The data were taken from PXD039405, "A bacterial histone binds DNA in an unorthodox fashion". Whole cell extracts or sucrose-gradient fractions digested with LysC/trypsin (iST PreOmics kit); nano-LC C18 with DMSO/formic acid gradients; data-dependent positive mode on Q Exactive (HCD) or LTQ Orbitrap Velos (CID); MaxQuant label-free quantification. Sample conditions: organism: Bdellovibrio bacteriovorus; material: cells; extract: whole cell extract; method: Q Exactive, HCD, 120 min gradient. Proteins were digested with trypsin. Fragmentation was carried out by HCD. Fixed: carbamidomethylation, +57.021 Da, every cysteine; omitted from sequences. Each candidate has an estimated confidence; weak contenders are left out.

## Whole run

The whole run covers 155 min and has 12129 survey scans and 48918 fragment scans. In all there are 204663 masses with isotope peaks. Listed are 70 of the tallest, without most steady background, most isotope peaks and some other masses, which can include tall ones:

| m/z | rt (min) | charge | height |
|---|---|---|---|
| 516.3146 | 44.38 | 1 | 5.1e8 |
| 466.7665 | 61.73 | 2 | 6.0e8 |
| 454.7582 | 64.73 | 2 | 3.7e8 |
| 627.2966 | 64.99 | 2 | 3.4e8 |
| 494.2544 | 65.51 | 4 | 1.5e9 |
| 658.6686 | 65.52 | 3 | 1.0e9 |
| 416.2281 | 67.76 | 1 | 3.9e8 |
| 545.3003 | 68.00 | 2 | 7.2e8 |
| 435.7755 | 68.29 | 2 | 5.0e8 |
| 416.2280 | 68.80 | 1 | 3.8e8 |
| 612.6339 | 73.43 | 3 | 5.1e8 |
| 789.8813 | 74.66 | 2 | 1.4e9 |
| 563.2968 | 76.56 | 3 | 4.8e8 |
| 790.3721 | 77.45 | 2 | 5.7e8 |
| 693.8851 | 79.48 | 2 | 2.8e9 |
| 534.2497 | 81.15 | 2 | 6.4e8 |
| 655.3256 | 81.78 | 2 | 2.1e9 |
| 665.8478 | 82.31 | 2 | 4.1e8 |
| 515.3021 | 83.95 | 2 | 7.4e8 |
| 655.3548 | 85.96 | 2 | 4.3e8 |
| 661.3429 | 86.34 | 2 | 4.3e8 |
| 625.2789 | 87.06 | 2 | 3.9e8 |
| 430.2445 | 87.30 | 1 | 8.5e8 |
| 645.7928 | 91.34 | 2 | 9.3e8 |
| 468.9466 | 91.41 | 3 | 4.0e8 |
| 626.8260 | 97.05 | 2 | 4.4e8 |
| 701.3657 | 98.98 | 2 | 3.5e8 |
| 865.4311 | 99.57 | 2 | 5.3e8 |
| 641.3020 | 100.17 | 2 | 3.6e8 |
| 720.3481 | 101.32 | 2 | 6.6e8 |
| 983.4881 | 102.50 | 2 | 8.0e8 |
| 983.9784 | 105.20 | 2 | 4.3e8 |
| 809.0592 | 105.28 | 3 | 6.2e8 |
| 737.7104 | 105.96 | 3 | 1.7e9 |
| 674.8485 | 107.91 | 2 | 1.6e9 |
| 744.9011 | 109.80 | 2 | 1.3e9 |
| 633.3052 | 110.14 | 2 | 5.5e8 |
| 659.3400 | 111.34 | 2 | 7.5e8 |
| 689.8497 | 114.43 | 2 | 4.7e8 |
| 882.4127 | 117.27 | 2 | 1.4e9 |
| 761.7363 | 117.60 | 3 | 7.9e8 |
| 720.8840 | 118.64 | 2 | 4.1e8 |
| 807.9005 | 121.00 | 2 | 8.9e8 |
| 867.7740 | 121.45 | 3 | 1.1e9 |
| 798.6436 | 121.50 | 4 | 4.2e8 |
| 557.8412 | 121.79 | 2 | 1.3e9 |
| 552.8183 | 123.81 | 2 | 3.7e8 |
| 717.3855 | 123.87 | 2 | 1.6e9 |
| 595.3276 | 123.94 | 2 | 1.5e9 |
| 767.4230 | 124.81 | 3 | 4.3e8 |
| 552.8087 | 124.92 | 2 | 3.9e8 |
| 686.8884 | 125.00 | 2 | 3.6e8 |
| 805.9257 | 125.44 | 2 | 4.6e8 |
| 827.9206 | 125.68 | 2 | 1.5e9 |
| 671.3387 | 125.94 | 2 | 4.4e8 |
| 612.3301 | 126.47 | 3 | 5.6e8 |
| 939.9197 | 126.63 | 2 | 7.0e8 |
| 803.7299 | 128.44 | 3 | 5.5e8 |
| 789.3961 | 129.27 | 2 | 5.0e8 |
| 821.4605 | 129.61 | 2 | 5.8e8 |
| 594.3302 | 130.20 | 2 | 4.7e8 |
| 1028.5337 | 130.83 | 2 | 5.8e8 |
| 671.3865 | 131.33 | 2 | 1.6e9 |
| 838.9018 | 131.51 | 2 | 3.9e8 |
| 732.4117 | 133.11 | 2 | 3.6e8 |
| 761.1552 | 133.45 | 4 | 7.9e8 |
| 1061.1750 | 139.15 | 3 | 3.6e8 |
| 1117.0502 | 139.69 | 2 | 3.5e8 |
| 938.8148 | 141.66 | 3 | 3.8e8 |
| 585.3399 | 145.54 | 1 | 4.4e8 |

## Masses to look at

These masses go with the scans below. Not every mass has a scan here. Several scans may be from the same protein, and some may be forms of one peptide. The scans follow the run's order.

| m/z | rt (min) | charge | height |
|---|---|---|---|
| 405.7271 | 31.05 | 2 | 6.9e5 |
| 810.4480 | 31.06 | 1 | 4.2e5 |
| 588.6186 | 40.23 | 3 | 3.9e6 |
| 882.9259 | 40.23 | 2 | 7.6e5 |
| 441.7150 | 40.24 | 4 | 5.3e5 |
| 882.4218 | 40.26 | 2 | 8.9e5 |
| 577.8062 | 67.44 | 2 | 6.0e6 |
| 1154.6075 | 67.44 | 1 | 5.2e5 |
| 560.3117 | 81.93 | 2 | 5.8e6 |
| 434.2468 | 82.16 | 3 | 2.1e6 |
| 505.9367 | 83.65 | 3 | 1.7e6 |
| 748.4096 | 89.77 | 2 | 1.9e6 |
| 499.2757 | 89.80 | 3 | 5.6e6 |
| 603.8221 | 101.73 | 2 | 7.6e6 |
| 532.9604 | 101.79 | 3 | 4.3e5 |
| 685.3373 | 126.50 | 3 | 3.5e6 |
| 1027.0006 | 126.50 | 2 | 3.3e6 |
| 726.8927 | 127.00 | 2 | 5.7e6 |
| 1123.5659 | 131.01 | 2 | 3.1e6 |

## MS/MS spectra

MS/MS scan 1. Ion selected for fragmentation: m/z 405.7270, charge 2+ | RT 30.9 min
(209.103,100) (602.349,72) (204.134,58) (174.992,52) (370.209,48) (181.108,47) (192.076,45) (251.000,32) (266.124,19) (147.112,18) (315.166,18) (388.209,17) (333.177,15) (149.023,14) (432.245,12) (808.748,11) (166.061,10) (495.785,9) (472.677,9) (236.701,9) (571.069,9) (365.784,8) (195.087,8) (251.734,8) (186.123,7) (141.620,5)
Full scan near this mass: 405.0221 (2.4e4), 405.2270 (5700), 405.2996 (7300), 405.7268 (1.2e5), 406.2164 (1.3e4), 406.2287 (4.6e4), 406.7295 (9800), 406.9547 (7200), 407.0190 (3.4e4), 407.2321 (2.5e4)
Peak labels: 147.112 = y1; 181.108 = a2; 186.123 = y2-H2O; 195.087 = internal-HG; 204.134 = y2; 209.103 = b2; 266.124 = b3; 315.166 = y3-H2O; 333.177 = y3; 370.209 = y7^2+; 432.245 = y4; 602.349 = y6
Candidate peptides:
#1 AHGIVEGK - 0.99

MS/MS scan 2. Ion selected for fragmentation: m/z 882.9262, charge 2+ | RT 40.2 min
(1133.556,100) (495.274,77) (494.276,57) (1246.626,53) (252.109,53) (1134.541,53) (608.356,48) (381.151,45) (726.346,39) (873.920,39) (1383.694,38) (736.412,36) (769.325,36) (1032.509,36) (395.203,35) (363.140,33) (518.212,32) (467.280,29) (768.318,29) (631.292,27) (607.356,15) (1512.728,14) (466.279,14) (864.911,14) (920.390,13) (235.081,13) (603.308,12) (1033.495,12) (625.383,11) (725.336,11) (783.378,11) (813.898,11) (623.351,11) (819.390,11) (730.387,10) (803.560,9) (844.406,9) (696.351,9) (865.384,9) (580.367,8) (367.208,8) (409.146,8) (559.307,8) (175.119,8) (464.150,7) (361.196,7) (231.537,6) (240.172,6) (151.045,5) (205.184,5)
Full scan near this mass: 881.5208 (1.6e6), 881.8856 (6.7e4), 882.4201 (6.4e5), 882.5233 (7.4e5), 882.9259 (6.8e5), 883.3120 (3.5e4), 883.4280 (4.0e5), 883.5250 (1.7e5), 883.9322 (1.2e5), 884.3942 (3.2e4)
Peak labels: 175.119 = y1; 235.081 = b2-NH3; 252.109 = b2; 363.140 = b3-H2O; 381.151 = b3; 518.212 = b4; 631.292 = b5; 730.387 = y6; 813.898 = y14^2+; 873.920 = p-NH3^2+; 1032.509 = y9; 1133.556 = y10; 1246.626 = y11; 1383.694 = y12; 1512.728 = y13
Candidate peptides:
#1 HNEHLTSTNNELQAR as its M+1 isotope - 0.99

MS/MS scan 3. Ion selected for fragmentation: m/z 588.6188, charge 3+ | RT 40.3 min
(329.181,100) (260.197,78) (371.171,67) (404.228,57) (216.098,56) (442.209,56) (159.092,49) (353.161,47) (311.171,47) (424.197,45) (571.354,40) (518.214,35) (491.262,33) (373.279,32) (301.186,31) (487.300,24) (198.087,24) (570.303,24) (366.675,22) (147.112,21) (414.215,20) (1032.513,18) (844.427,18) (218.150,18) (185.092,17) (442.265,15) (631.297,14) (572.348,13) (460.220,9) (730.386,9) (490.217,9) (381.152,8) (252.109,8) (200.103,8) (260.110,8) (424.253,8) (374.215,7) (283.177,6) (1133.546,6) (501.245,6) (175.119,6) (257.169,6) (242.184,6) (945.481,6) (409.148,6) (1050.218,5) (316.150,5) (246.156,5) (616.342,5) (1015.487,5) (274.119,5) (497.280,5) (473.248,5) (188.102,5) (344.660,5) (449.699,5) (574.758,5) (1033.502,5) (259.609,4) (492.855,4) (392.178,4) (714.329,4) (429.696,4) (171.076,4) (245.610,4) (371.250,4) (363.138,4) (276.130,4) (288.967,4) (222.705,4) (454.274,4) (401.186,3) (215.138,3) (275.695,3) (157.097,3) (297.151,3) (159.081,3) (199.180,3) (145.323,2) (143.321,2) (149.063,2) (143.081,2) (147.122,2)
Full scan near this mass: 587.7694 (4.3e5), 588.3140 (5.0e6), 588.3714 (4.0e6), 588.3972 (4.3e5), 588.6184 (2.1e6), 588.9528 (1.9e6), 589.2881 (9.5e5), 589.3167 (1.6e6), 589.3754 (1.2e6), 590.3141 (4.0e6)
Peak labels: 175.119 = y1; 246.156 = y2; 252.109 = b2; 259.609 = b4^2+; 316.150 = b5^2+; 353.161 = a3; 363.138 = b3-H2O; 366.675 = b6^2+; 374.215 = y3; 381.152 = b3; 401.186 = b7-H2O^2+; 473.248 = y8^2+; 487.300 = y4; 490.217 = a4; 518.214 = b4; 574.758 = b10^2+; 616.342 = y5; 631.297 = b5; 714.329 = b6-H2O; 730.386 = y6; 844.427 = y7; 945.481 = y8; 1015.487 = y9-NH3; 1032.513 = y9; 1133.546 = y10
Candidate peptides:
#1 HNEHLTSTNNELQAR - 0.99

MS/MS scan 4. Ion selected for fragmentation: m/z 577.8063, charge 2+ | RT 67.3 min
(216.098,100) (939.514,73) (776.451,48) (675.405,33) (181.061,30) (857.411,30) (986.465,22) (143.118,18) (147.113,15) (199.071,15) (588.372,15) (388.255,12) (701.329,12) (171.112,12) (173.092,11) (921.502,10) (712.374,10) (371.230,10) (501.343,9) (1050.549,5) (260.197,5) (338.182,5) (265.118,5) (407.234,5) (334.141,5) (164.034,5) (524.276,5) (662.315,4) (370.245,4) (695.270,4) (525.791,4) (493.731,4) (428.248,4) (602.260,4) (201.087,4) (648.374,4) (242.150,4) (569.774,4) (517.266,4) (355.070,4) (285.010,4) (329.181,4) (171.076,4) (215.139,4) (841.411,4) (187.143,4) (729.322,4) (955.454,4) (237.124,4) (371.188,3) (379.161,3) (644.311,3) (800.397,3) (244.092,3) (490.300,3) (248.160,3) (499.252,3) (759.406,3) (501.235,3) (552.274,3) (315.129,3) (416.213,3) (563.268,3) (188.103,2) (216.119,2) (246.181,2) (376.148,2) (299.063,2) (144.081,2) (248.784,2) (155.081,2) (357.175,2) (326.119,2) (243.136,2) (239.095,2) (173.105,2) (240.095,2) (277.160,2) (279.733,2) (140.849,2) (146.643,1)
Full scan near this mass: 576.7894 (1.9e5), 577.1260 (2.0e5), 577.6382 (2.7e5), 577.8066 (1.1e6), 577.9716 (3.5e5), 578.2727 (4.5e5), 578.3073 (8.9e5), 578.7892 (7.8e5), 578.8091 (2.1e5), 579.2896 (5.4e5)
Peak labels: 147.113 = y1; 188.103 = a2; 199.071 = b2-NH3; 216.098 = b2; 237.124 = internal-YT-CO; 242.150 = internal-LQ; 260.197 = y2; 265.118 = internal-YT; 329.181 = internal-SLQ; 370.245 = y3-H2O; 371.230 = y3-NH3; 379.161 = b3; 388.255 = y3; 416.213 = internal-SSLQ; 501.343 = y4; 588.372 = y5; 675.405 = y6; 776.451 = y7; 921.502 = y8-H2O; 939.514 = y8; 1050.549 = y9-NH3
Candidate peptides:
#1 SQYTSSLQLK - 0.99
Another precursor seems to contribute: AENEGTFM[Oxidation]LK (2+), giving 201.087 = b2; 315.129 = b3; 407.234 = y3; 712.374 = y6; 841.411 = y7; 955.454 = y8

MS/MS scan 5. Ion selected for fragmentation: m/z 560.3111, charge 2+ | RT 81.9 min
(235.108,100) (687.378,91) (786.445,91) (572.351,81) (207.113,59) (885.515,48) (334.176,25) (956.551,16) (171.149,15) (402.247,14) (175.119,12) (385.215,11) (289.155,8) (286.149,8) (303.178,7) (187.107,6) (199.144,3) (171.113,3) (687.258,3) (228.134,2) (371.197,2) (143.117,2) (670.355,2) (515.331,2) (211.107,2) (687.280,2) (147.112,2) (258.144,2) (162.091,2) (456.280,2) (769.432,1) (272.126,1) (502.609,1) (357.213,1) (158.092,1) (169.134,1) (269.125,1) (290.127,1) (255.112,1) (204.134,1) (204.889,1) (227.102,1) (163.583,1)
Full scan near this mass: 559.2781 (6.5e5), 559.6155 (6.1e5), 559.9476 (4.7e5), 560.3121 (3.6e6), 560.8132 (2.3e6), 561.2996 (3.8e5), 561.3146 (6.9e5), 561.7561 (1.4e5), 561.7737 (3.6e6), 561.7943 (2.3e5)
Peak labels: 143.117 = internal-AV-CO; 158.092 = y1-NH3; 171.113 = internal-AV; 171.149 = internal-VV-CO; 175.119 = y1; 199.144 = internal-VV; 207.113 = a2; 228.134 = internal-VQ; 235.108 = b2; 272.126 = internal-VDG; 286.149 = y2-NH3; 303.178 = y2; 334.176 = b3; 402.247 = y3; 515.331 = y4; 572.351 = y5; 670.355 = y6-NH3; 687.378 = y6; 786.445 = y7; 885.515 = y8; 956.551 = y9
Candidate peptides:
#1 YAVVDGIVQR - 0.99

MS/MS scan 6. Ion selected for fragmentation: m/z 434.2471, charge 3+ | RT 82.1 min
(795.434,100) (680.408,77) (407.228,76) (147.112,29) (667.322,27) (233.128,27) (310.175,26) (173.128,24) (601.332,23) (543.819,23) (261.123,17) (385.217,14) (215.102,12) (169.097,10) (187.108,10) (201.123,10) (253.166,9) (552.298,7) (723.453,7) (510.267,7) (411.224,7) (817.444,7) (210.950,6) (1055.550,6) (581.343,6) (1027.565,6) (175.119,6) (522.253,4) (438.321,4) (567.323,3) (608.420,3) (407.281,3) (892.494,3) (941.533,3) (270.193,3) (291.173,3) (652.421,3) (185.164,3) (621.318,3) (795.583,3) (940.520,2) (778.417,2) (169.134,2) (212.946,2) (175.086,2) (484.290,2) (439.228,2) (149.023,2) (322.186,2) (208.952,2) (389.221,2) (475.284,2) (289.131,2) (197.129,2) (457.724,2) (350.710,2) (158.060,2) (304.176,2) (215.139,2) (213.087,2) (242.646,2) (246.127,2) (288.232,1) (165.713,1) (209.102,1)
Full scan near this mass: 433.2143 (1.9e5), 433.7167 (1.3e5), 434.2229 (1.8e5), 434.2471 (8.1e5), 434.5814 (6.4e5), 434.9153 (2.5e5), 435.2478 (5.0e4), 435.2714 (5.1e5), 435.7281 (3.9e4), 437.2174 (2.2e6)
Peak labels: 147.112 = y1; 169.134 = internal-PV-CO; 187.108 = a2; 197.129 = internal-PV; 213.087 = internal-DP; 215.102 = b2; 233.128 = internal-PY-CO; 242.646 = b4^2+; 261.123 = internal-PY; 270.193 = internal-LR; 291.173 = b5^2+; 310.175 = y2; 385.217 = internal-DLR; 389.221 = y3-H2O; 407.228 = y3; 411.224 = internal-PVVD; 484.290 = b4; 522.253 = y4; 543.819 = y9^2+; 581.343 = b5; 601.332 = y10^2+; 621.318 = y5; 680.408 = b6; 817.444 = y7
Candidate peptides:
#1 VDLRPVVDPYK - 0.99

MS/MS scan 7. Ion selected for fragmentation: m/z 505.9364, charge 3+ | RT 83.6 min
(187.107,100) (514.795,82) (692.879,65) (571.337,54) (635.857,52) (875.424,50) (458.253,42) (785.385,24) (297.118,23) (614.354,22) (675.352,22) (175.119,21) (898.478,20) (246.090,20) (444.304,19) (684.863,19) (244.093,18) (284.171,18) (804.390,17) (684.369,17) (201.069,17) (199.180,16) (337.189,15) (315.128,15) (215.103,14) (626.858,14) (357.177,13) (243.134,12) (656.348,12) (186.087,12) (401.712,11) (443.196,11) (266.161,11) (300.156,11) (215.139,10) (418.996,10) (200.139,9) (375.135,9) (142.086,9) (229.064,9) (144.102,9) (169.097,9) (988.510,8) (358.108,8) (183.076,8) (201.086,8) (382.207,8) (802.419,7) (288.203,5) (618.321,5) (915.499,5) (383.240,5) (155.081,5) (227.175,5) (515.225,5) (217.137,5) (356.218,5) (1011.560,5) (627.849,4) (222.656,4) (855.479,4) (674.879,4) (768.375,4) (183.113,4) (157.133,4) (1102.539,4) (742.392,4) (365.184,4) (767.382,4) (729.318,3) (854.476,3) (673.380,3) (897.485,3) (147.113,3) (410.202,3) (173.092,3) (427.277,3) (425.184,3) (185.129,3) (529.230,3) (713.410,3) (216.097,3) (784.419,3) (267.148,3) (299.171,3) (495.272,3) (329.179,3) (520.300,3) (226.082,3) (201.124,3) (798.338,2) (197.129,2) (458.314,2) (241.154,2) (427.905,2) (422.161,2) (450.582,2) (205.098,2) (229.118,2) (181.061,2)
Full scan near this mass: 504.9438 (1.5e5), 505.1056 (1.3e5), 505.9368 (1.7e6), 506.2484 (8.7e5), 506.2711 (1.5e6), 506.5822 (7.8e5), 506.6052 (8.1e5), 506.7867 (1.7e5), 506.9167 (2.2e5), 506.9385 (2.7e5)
Peak labels: 175.119 = y1; 199.180 = internal-LL-CO; 215.139 = internal-EL-CO; 216.097 = internal-NE-CO; 222.656 = y3^2+; 226.082 = internal-NE-H2O; 227.175 = internal-LL; 229.064 = b2-NH3; 243.134 = internal-EL; 244.093 = internal-NE; 246.090 = b2; 288.203 = y2; 337.189 = y5^2+; 356.218 = internal-ELL; 357.177 = internal-NEL; 358.108 = b3-NH3; 375.135 = b3; 401.712 = y6^2+; 427.277 = y3-NH3; 444.304 = y3; 458.253 = y7^2+; 514.795 = y8^2+; 571.337 = y9^2+; 626.858 = y10-H2O^2+; 635.857 = y10^2+; 656.348 = y5-NH3; 673.380 = y5; 684.369 = y11-NH3^2+; 692.879 = y11^2+; 785.385 = y6-NH3; 802.419 = y6; 897.485 = y7-H2O; 898.478 = y7-NH3; 915.499 = y7; 1011.560 = y8-NH3
Candidate peptides:
#1 MNELLIENDRLR - 0.95

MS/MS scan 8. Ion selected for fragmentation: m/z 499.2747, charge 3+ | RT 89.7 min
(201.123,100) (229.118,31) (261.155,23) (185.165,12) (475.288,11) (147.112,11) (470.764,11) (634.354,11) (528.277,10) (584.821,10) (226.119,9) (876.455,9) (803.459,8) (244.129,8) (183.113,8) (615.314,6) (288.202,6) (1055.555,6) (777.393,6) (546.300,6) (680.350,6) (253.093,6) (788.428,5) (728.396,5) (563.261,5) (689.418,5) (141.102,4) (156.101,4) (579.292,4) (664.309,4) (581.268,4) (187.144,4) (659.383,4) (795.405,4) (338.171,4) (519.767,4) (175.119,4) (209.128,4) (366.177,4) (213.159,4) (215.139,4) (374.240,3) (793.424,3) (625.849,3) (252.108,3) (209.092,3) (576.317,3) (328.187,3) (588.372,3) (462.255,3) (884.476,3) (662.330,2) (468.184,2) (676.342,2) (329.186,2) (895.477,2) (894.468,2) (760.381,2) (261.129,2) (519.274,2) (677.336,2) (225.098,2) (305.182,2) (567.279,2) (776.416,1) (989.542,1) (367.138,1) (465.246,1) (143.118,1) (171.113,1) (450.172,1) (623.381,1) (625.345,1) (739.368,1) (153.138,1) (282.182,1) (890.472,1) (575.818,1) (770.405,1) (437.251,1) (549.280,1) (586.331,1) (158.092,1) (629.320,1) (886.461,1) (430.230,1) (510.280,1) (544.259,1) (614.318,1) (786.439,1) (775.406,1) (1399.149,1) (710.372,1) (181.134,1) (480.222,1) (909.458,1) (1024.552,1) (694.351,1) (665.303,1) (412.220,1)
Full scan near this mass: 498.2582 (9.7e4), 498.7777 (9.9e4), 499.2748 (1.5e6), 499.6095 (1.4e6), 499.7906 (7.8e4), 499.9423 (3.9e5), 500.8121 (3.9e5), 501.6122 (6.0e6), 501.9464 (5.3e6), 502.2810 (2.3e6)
Peak labels: 147.112 = y1; 185.165 = internal-LV-CO; 187.144 = internal-TI-CO; 201.123 = a2; 213.159 = internal-LV; 215.139 = internal-TI; 225.098 = internal-DH-CO; 229.118 = b2; 244.129 = y2-NH3; 252.108 = internal-HN; 253.093 = internal-DH; 261.155 = y2; 328.187 = b3; 366.177 = internal-IDH; 367.138 = internal-DHN; 374.240 = y3; 430.230 = internal-NTIT; 462.255 = y8-NH3^2+; 465.246 = internal-VIDH; 468.184 = internal-DHNT; 470.764 = y8^2+; 475.288 = y4; 480.222 = internal-IDHN; 519.274 = y9-H2O^2+; 519.767 = y9-NH3^2+; 528.277 = y9^2+; 575.818 = y10-H2O^2+; 584.821 = y10^2+; 588.372 = y5; 625.345 = y11-H2O^2+; 634.354 = y11^2+; 689.418 = y6; 786.439 = y7-NH3; 803.459 = y7; 1055.555 = y9
Candidate peptides:
#1 DLVIDHNTITINK - 0.99

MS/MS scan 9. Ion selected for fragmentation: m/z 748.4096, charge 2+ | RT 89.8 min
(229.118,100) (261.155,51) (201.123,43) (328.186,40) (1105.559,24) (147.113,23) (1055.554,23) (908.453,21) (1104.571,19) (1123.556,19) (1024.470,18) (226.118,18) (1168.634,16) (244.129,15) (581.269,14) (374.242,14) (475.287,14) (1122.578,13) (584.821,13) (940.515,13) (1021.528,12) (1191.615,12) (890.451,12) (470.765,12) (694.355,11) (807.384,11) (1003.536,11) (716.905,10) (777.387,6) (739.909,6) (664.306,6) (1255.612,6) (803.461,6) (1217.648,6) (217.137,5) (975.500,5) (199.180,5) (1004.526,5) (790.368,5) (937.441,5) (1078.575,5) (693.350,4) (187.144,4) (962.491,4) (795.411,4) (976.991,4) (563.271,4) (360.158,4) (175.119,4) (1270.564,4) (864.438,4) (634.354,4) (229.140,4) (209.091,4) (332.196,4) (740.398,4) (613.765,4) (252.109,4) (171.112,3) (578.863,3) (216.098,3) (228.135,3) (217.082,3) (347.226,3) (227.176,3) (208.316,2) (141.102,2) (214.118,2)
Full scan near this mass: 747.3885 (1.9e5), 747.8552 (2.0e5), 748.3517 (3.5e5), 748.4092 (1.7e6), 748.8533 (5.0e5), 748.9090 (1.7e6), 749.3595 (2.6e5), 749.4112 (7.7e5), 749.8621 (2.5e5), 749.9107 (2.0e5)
The same neutral mass as scan 8, in a different charge state and at about the same time. Recurring here: scan 8's y2, y3, y4, y7, y8^2+, y9, y10^2+ and y11^2+.
Peak labels: 147.113 = y1; 201.123 = a2; 216.098 = internal-NT; 228.135 = internal-IN; 229.118 = b2; 244.129 = y2-NH3; 252.109 = internal-HN; 261.155 = y2; 328.186 = b3; 374.242 = y3; 470.765 = y8^2+; 475.287 = y4; 584.821 = y10^2+; 634.354 = y11^2+; 693.350 = b6; 790.368 = b7-NH3; 803.461 = y7; 908.453 = b8; 940.515 = y8; 1021.528 = b9; 1055.554 = y9; 1104.571 = b10-H2O; 1105.559 = b10-NH3; 1122.578 = b10; 1168.634 = y10; 1217.648 = b11-H2O
Candidate peptides:
#1 DLVIDHNTITINK - 0.99

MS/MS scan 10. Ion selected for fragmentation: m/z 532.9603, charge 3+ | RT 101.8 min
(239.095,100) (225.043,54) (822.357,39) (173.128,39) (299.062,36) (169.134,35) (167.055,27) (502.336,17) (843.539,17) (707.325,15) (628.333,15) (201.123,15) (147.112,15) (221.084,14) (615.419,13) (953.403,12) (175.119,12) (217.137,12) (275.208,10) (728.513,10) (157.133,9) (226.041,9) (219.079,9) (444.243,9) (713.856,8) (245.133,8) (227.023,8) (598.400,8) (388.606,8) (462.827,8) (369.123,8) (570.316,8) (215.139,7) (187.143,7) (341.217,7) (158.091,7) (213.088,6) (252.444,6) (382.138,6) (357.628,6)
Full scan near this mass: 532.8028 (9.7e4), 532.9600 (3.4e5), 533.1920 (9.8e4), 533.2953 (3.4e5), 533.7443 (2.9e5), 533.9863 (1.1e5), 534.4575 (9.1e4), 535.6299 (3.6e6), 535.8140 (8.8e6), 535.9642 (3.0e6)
Peak labels: 147.112 = y1; 275.208 = y2; 502.336 = y4; 598.400 = y5-NH3; 615.419 = y5; 728.513 = y6; 843.539 = y7
Candidate peptides:
#1 GTTAM[Oxidation]YLDLINIKK - 0.90

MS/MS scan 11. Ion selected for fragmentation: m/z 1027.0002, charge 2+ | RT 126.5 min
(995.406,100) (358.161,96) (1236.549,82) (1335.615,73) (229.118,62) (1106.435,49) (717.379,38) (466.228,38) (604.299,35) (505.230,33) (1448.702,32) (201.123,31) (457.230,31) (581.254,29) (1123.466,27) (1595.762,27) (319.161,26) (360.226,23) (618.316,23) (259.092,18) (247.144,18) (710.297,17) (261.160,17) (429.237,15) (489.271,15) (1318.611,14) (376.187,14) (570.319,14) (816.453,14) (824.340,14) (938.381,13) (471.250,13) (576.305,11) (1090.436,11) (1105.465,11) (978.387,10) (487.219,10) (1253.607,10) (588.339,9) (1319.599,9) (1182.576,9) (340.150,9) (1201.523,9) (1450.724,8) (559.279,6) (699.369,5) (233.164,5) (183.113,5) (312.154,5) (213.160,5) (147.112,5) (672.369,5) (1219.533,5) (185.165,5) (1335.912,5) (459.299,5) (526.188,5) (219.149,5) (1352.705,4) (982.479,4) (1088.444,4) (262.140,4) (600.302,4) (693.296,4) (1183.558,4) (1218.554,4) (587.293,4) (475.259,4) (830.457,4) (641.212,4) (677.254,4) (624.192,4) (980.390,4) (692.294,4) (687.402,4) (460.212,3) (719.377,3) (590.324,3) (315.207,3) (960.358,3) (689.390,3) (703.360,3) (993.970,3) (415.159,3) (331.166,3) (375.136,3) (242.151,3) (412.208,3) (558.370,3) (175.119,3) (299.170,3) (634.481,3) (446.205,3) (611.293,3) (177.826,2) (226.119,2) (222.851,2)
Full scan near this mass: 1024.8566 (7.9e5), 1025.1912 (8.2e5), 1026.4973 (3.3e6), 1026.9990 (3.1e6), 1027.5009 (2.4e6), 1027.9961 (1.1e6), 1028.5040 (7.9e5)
Peak labels: 147.112 = y1; 185.165 = internal-IV-CO; 201.123 = a2; 213.160 = internal-IV; 219.149 = internal-VF-CO; 229.118 = b2; 233.164 = internal-FI-CO; 242.151 = internal-LQ; 247.144 = internal-VF; 259.092 = internal-EE; 261.160 = internal-FI; 262.140 = y2; 299.170 = internal-LQG; 319.161 = y3; 340.150 = b3-H2O; 358.161 = b3; 360.226 = internal-VFI; 376.187 = internal-EVF; 415.159 = internal-GNNE; 429.237 = a4; 457.230 = b4; 459.299 = internal-VFIV; 466.228 = y4; 489.271 = internal-EVFI; 505.230 = internal-EEVF; 576.305 = a5; 581.254 = y5; 604.299 = b5; 689.390 = a6; 692.294 = y6-H2O; 693.296 = y6-H2O M+1; 699.369 = b6-H2O; 710.297 = y6; 717.379 = b6; 816.453 = b7; 824.340 = y7; 938.381 = y8; 978.387 = y9-NH3; 995.406 = y9; 1105.465 = y10-H2O; 1106.435 = y10-NH3; 1123.466 = y10; 1219.533 = y11-NH3; 1236.549 = y11; 1335.615 = y12; 1448.702 = y13; 1595.762 = y14
Candidate peptides:
#1 VEEVFIVLQGNNEDFGDK as its M+1 isotope - 0.99

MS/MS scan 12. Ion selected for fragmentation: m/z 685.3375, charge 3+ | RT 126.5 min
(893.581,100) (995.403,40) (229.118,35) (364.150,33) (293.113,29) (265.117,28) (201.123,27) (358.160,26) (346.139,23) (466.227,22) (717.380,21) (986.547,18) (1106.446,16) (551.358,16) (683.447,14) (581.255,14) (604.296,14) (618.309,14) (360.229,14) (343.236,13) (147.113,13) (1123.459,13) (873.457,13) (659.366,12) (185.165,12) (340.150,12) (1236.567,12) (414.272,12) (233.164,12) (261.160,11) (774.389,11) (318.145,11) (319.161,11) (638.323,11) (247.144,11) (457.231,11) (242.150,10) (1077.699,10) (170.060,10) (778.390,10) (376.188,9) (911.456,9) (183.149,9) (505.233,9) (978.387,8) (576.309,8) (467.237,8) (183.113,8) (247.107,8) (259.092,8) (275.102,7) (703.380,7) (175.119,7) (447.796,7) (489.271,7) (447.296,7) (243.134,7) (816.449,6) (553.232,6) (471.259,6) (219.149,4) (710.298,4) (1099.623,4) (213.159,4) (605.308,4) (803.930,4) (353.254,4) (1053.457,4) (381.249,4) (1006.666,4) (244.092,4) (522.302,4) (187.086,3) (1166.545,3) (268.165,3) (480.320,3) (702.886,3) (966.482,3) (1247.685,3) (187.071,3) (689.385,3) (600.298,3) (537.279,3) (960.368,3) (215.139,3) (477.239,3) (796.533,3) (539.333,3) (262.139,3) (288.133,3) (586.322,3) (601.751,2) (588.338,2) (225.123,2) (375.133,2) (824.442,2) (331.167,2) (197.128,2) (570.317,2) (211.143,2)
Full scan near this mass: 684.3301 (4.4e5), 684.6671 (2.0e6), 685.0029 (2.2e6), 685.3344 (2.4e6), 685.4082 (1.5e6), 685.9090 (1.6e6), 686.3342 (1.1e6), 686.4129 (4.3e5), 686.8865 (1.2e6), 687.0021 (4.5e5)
Peak labels: 147.113 = y1; 201.123 = a2; 229.118 = b2; 262.139 = y2; 319.161 = y3; 340.150 = b3-H2O; 358.160 = b3; 360.229 = internal-VFI; 376.188 = internal-EVF; 457.231 = b4; 466.227 = y4; 489.271 = internal-EVFI; 553.232 = y10-H2O^2+; 581.255 = y5; 604.296 = b5; 689.385 = a6; 710.298 = y6; 717.380 = b6; 816.449 = b7; 978.387 = y9-NH3; 995.403 = y9; 1106.446 = y10-NH3; 1123.459 = y10
Candidate peptides:
#1 VEEVFIVLQGNNEDFGDK as its M+2 isotope - 0.99

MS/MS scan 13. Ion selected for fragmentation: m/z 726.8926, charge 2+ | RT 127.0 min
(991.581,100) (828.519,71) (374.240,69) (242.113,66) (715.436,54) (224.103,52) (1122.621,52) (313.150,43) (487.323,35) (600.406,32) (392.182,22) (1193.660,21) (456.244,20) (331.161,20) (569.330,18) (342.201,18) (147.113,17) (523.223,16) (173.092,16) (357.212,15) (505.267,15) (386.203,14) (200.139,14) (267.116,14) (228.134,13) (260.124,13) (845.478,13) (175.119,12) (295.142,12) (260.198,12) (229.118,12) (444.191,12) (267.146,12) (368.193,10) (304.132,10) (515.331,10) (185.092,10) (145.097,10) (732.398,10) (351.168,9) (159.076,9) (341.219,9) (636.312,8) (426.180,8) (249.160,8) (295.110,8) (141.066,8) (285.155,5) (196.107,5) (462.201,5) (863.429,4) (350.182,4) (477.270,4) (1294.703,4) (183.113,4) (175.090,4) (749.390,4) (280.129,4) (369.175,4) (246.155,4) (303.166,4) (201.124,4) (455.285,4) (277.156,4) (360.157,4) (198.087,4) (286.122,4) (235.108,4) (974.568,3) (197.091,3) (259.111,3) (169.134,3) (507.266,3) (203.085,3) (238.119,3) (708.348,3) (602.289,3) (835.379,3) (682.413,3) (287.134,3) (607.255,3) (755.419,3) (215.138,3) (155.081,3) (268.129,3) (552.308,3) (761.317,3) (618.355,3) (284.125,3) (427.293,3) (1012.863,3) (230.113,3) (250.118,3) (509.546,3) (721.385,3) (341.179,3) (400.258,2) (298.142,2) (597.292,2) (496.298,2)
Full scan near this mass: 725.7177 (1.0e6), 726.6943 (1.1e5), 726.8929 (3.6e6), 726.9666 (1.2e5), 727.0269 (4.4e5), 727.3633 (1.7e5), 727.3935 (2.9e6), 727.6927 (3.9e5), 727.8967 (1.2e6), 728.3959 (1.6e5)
Peak labels: 141.066 = b2-H2O; 145.097 = internal-TA-CO; 147.113 = y1; 155.081 = internal-TA-H2O; 159.076 = b2; 173.092 = internal-TA; 175.090 = internal-AM-CO; 200.139 = internal-IN-CO; 201.124 = internal-LD-CO; 203.085 = internal-AM; 228.134 = internal-IN; 229.118 = internal-LD; 242.113 = b3-H2O; 249.160 = internal-YL-CO; 260.124 = b3; 260.198 = y2; 267.116 = internal-MY-CO; 277.156 = internal-YL; 286.122 = internal-TAM-H2O; 295.110 = internal-MY; 303.166 = a4; 304.132 = internal-TAM; 313.150 = b4-H2O; 331.161 = b4; 341.219 = internal-LIN; 342.201 = internal-LDL; 357.212 = y3-NH3; 374.240 = y3; 392.182 = internal-YLD; 444.191 = b5-H2O; 455.285 = internal-LDLI; 456.244 = internal-DLIN; 462.201 = b5; 487.323 = y4; 496.298 = y8^2+; 505.267 = internal-YLDL; 523.223 = internal-MYLD; 600.406 = y5; 607.255 = b6-H2O; 715.436 = y6; 828.519 = y7; 991.581 = y8; 1122.621 = y9; 1193.660 = y10; 1294.703 = y11
Candidate peptides:
#1 GTTAMYLDLINIK - 0.99

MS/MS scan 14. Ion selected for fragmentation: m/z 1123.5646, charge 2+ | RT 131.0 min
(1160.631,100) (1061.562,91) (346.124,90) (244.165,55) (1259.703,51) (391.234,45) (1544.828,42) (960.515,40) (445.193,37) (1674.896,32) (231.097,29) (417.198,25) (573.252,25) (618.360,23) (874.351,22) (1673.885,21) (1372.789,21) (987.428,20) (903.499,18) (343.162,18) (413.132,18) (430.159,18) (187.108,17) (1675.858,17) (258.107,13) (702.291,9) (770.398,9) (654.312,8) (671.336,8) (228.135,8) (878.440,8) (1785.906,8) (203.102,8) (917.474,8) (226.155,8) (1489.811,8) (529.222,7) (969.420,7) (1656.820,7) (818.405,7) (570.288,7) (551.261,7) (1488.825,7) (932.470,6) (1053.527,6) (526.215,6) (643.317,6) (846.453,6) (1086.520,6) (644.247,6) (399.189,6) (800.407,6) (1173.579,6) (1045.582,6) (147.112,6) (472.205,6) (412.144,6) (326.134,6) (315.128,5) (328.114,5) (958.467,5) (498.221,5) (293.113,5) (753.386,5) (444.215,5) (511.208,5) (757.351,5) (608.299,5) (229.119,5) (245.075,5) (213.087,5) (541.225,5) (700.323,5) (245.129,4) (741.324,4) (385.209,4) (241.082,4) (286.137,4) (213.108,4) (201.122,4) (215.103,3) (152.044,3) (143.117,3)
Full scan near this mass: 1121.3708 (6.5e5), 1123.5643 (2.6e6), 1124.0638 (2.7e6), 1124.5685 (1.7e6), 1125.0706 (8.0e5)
Peak labels: 147.112 = y1; 187.108 = internal-DV-CO; 201.122 = internal-VT; 203.102 = a2; 213.087 = b2-H2O; 215.103 = internal-DV; 226.155 = y2-H2O; 228.135 = internal-VQ; 229.119 = internal-DL; 231.097 = b2; 244.165 = y2; 245.075 = internal-ED; 245.129 = internal-FP; 258.107 = internal-QE; 286.137 = internal-GDL; 315.128 = internal-QEG; 328.114 = b3-H2O; 343.162 = internal-DVQ; 346.124 = b3; 385.209 = internal-GDLV; 391.234 = y3; 417.198 = a4; 430.159 = internal-QEGD; 445.193 = b4; 472.205 = internal-EDVQ; 573.252 = b5; 618.360 = y5; 702.291 = b6; 874.351 = b8; 903.499 = y8; 960.515 = y9; 969.420 = b9-H2O; 987.428 = b9; 1061.562 = y10; 1160.631 = y11; 1259.703 = y12; 1372.789 = y13; 1544.828 = y15; 1673.885 = y16; 1674.896 = y16 M+1
Candidate peptides:
#1 TEDVQEGDLVVTGGLDNIFPK - 0.99

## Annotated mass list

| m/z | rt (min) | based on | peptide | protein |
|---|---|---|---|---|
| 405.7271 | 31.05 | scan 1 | AHGIVEGK | mreC |
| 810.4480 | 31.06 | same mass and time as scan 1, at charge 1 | AHGIVEGK | mreC |
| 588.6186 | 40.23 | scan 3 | HNEHLTSTNNELQAR | mreC |
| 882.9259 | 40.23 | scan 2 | HNEHLTSTNNELQAR as its M+1 isotope | mreC |
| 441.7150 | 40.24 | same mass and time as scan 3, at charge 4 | HNEHLTSTNNELQAR | mreC |
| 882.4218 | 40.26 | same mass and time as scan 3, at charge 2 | HNEHLTSTNNELQAR | mreC |
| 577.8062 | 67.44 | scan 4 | SQYTSSLQLK | mreC |
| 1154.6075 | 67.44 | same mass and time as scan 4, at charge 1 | SQYTSSLQLK | mreC |
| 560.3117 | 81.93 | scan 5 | YAVVDGIVQR | mreC |
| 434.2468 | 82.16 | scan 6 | VDLRPVVDPYK | mreC |
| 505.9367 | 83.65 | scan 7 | MNELLIENDRLR | mreC |
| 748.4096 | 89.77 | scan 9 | DLVIDHNTITINK | mreC |
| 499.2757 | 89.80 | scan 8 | DLVIDHNTITINK | mreC |
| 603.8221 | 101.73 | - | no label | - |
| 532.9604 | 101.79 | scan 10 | GTTAM[Oxidation]YLDLINIKK | mreC |
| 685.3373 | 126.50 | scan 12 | VEEVFIVLQGNNEDFGDK as its M+2 isotope | mreC |
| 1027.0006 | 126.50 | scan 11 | VEEVFIVLQGNNEDFGDK as its M+1 isotope | mreC |
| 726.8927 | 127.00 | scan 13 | GTTAMYLDLINIK | mreC |
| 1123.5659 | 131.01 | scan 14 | TEDVQEGDLVVTGGLDNIFPK | mreC |

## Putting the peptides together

- Scans 1, 2, 3, 4, 5, 6, 7, 8, 9, 10, 11, 12, 13 and 14: 11 peptides of Cell shape-determining protein MreC (mreC, Q6MKE1). These scans cover residues 99-127, 131-142, 164-176, 215-224, 227-244, 249-269 and 290-318 of its 381 residues.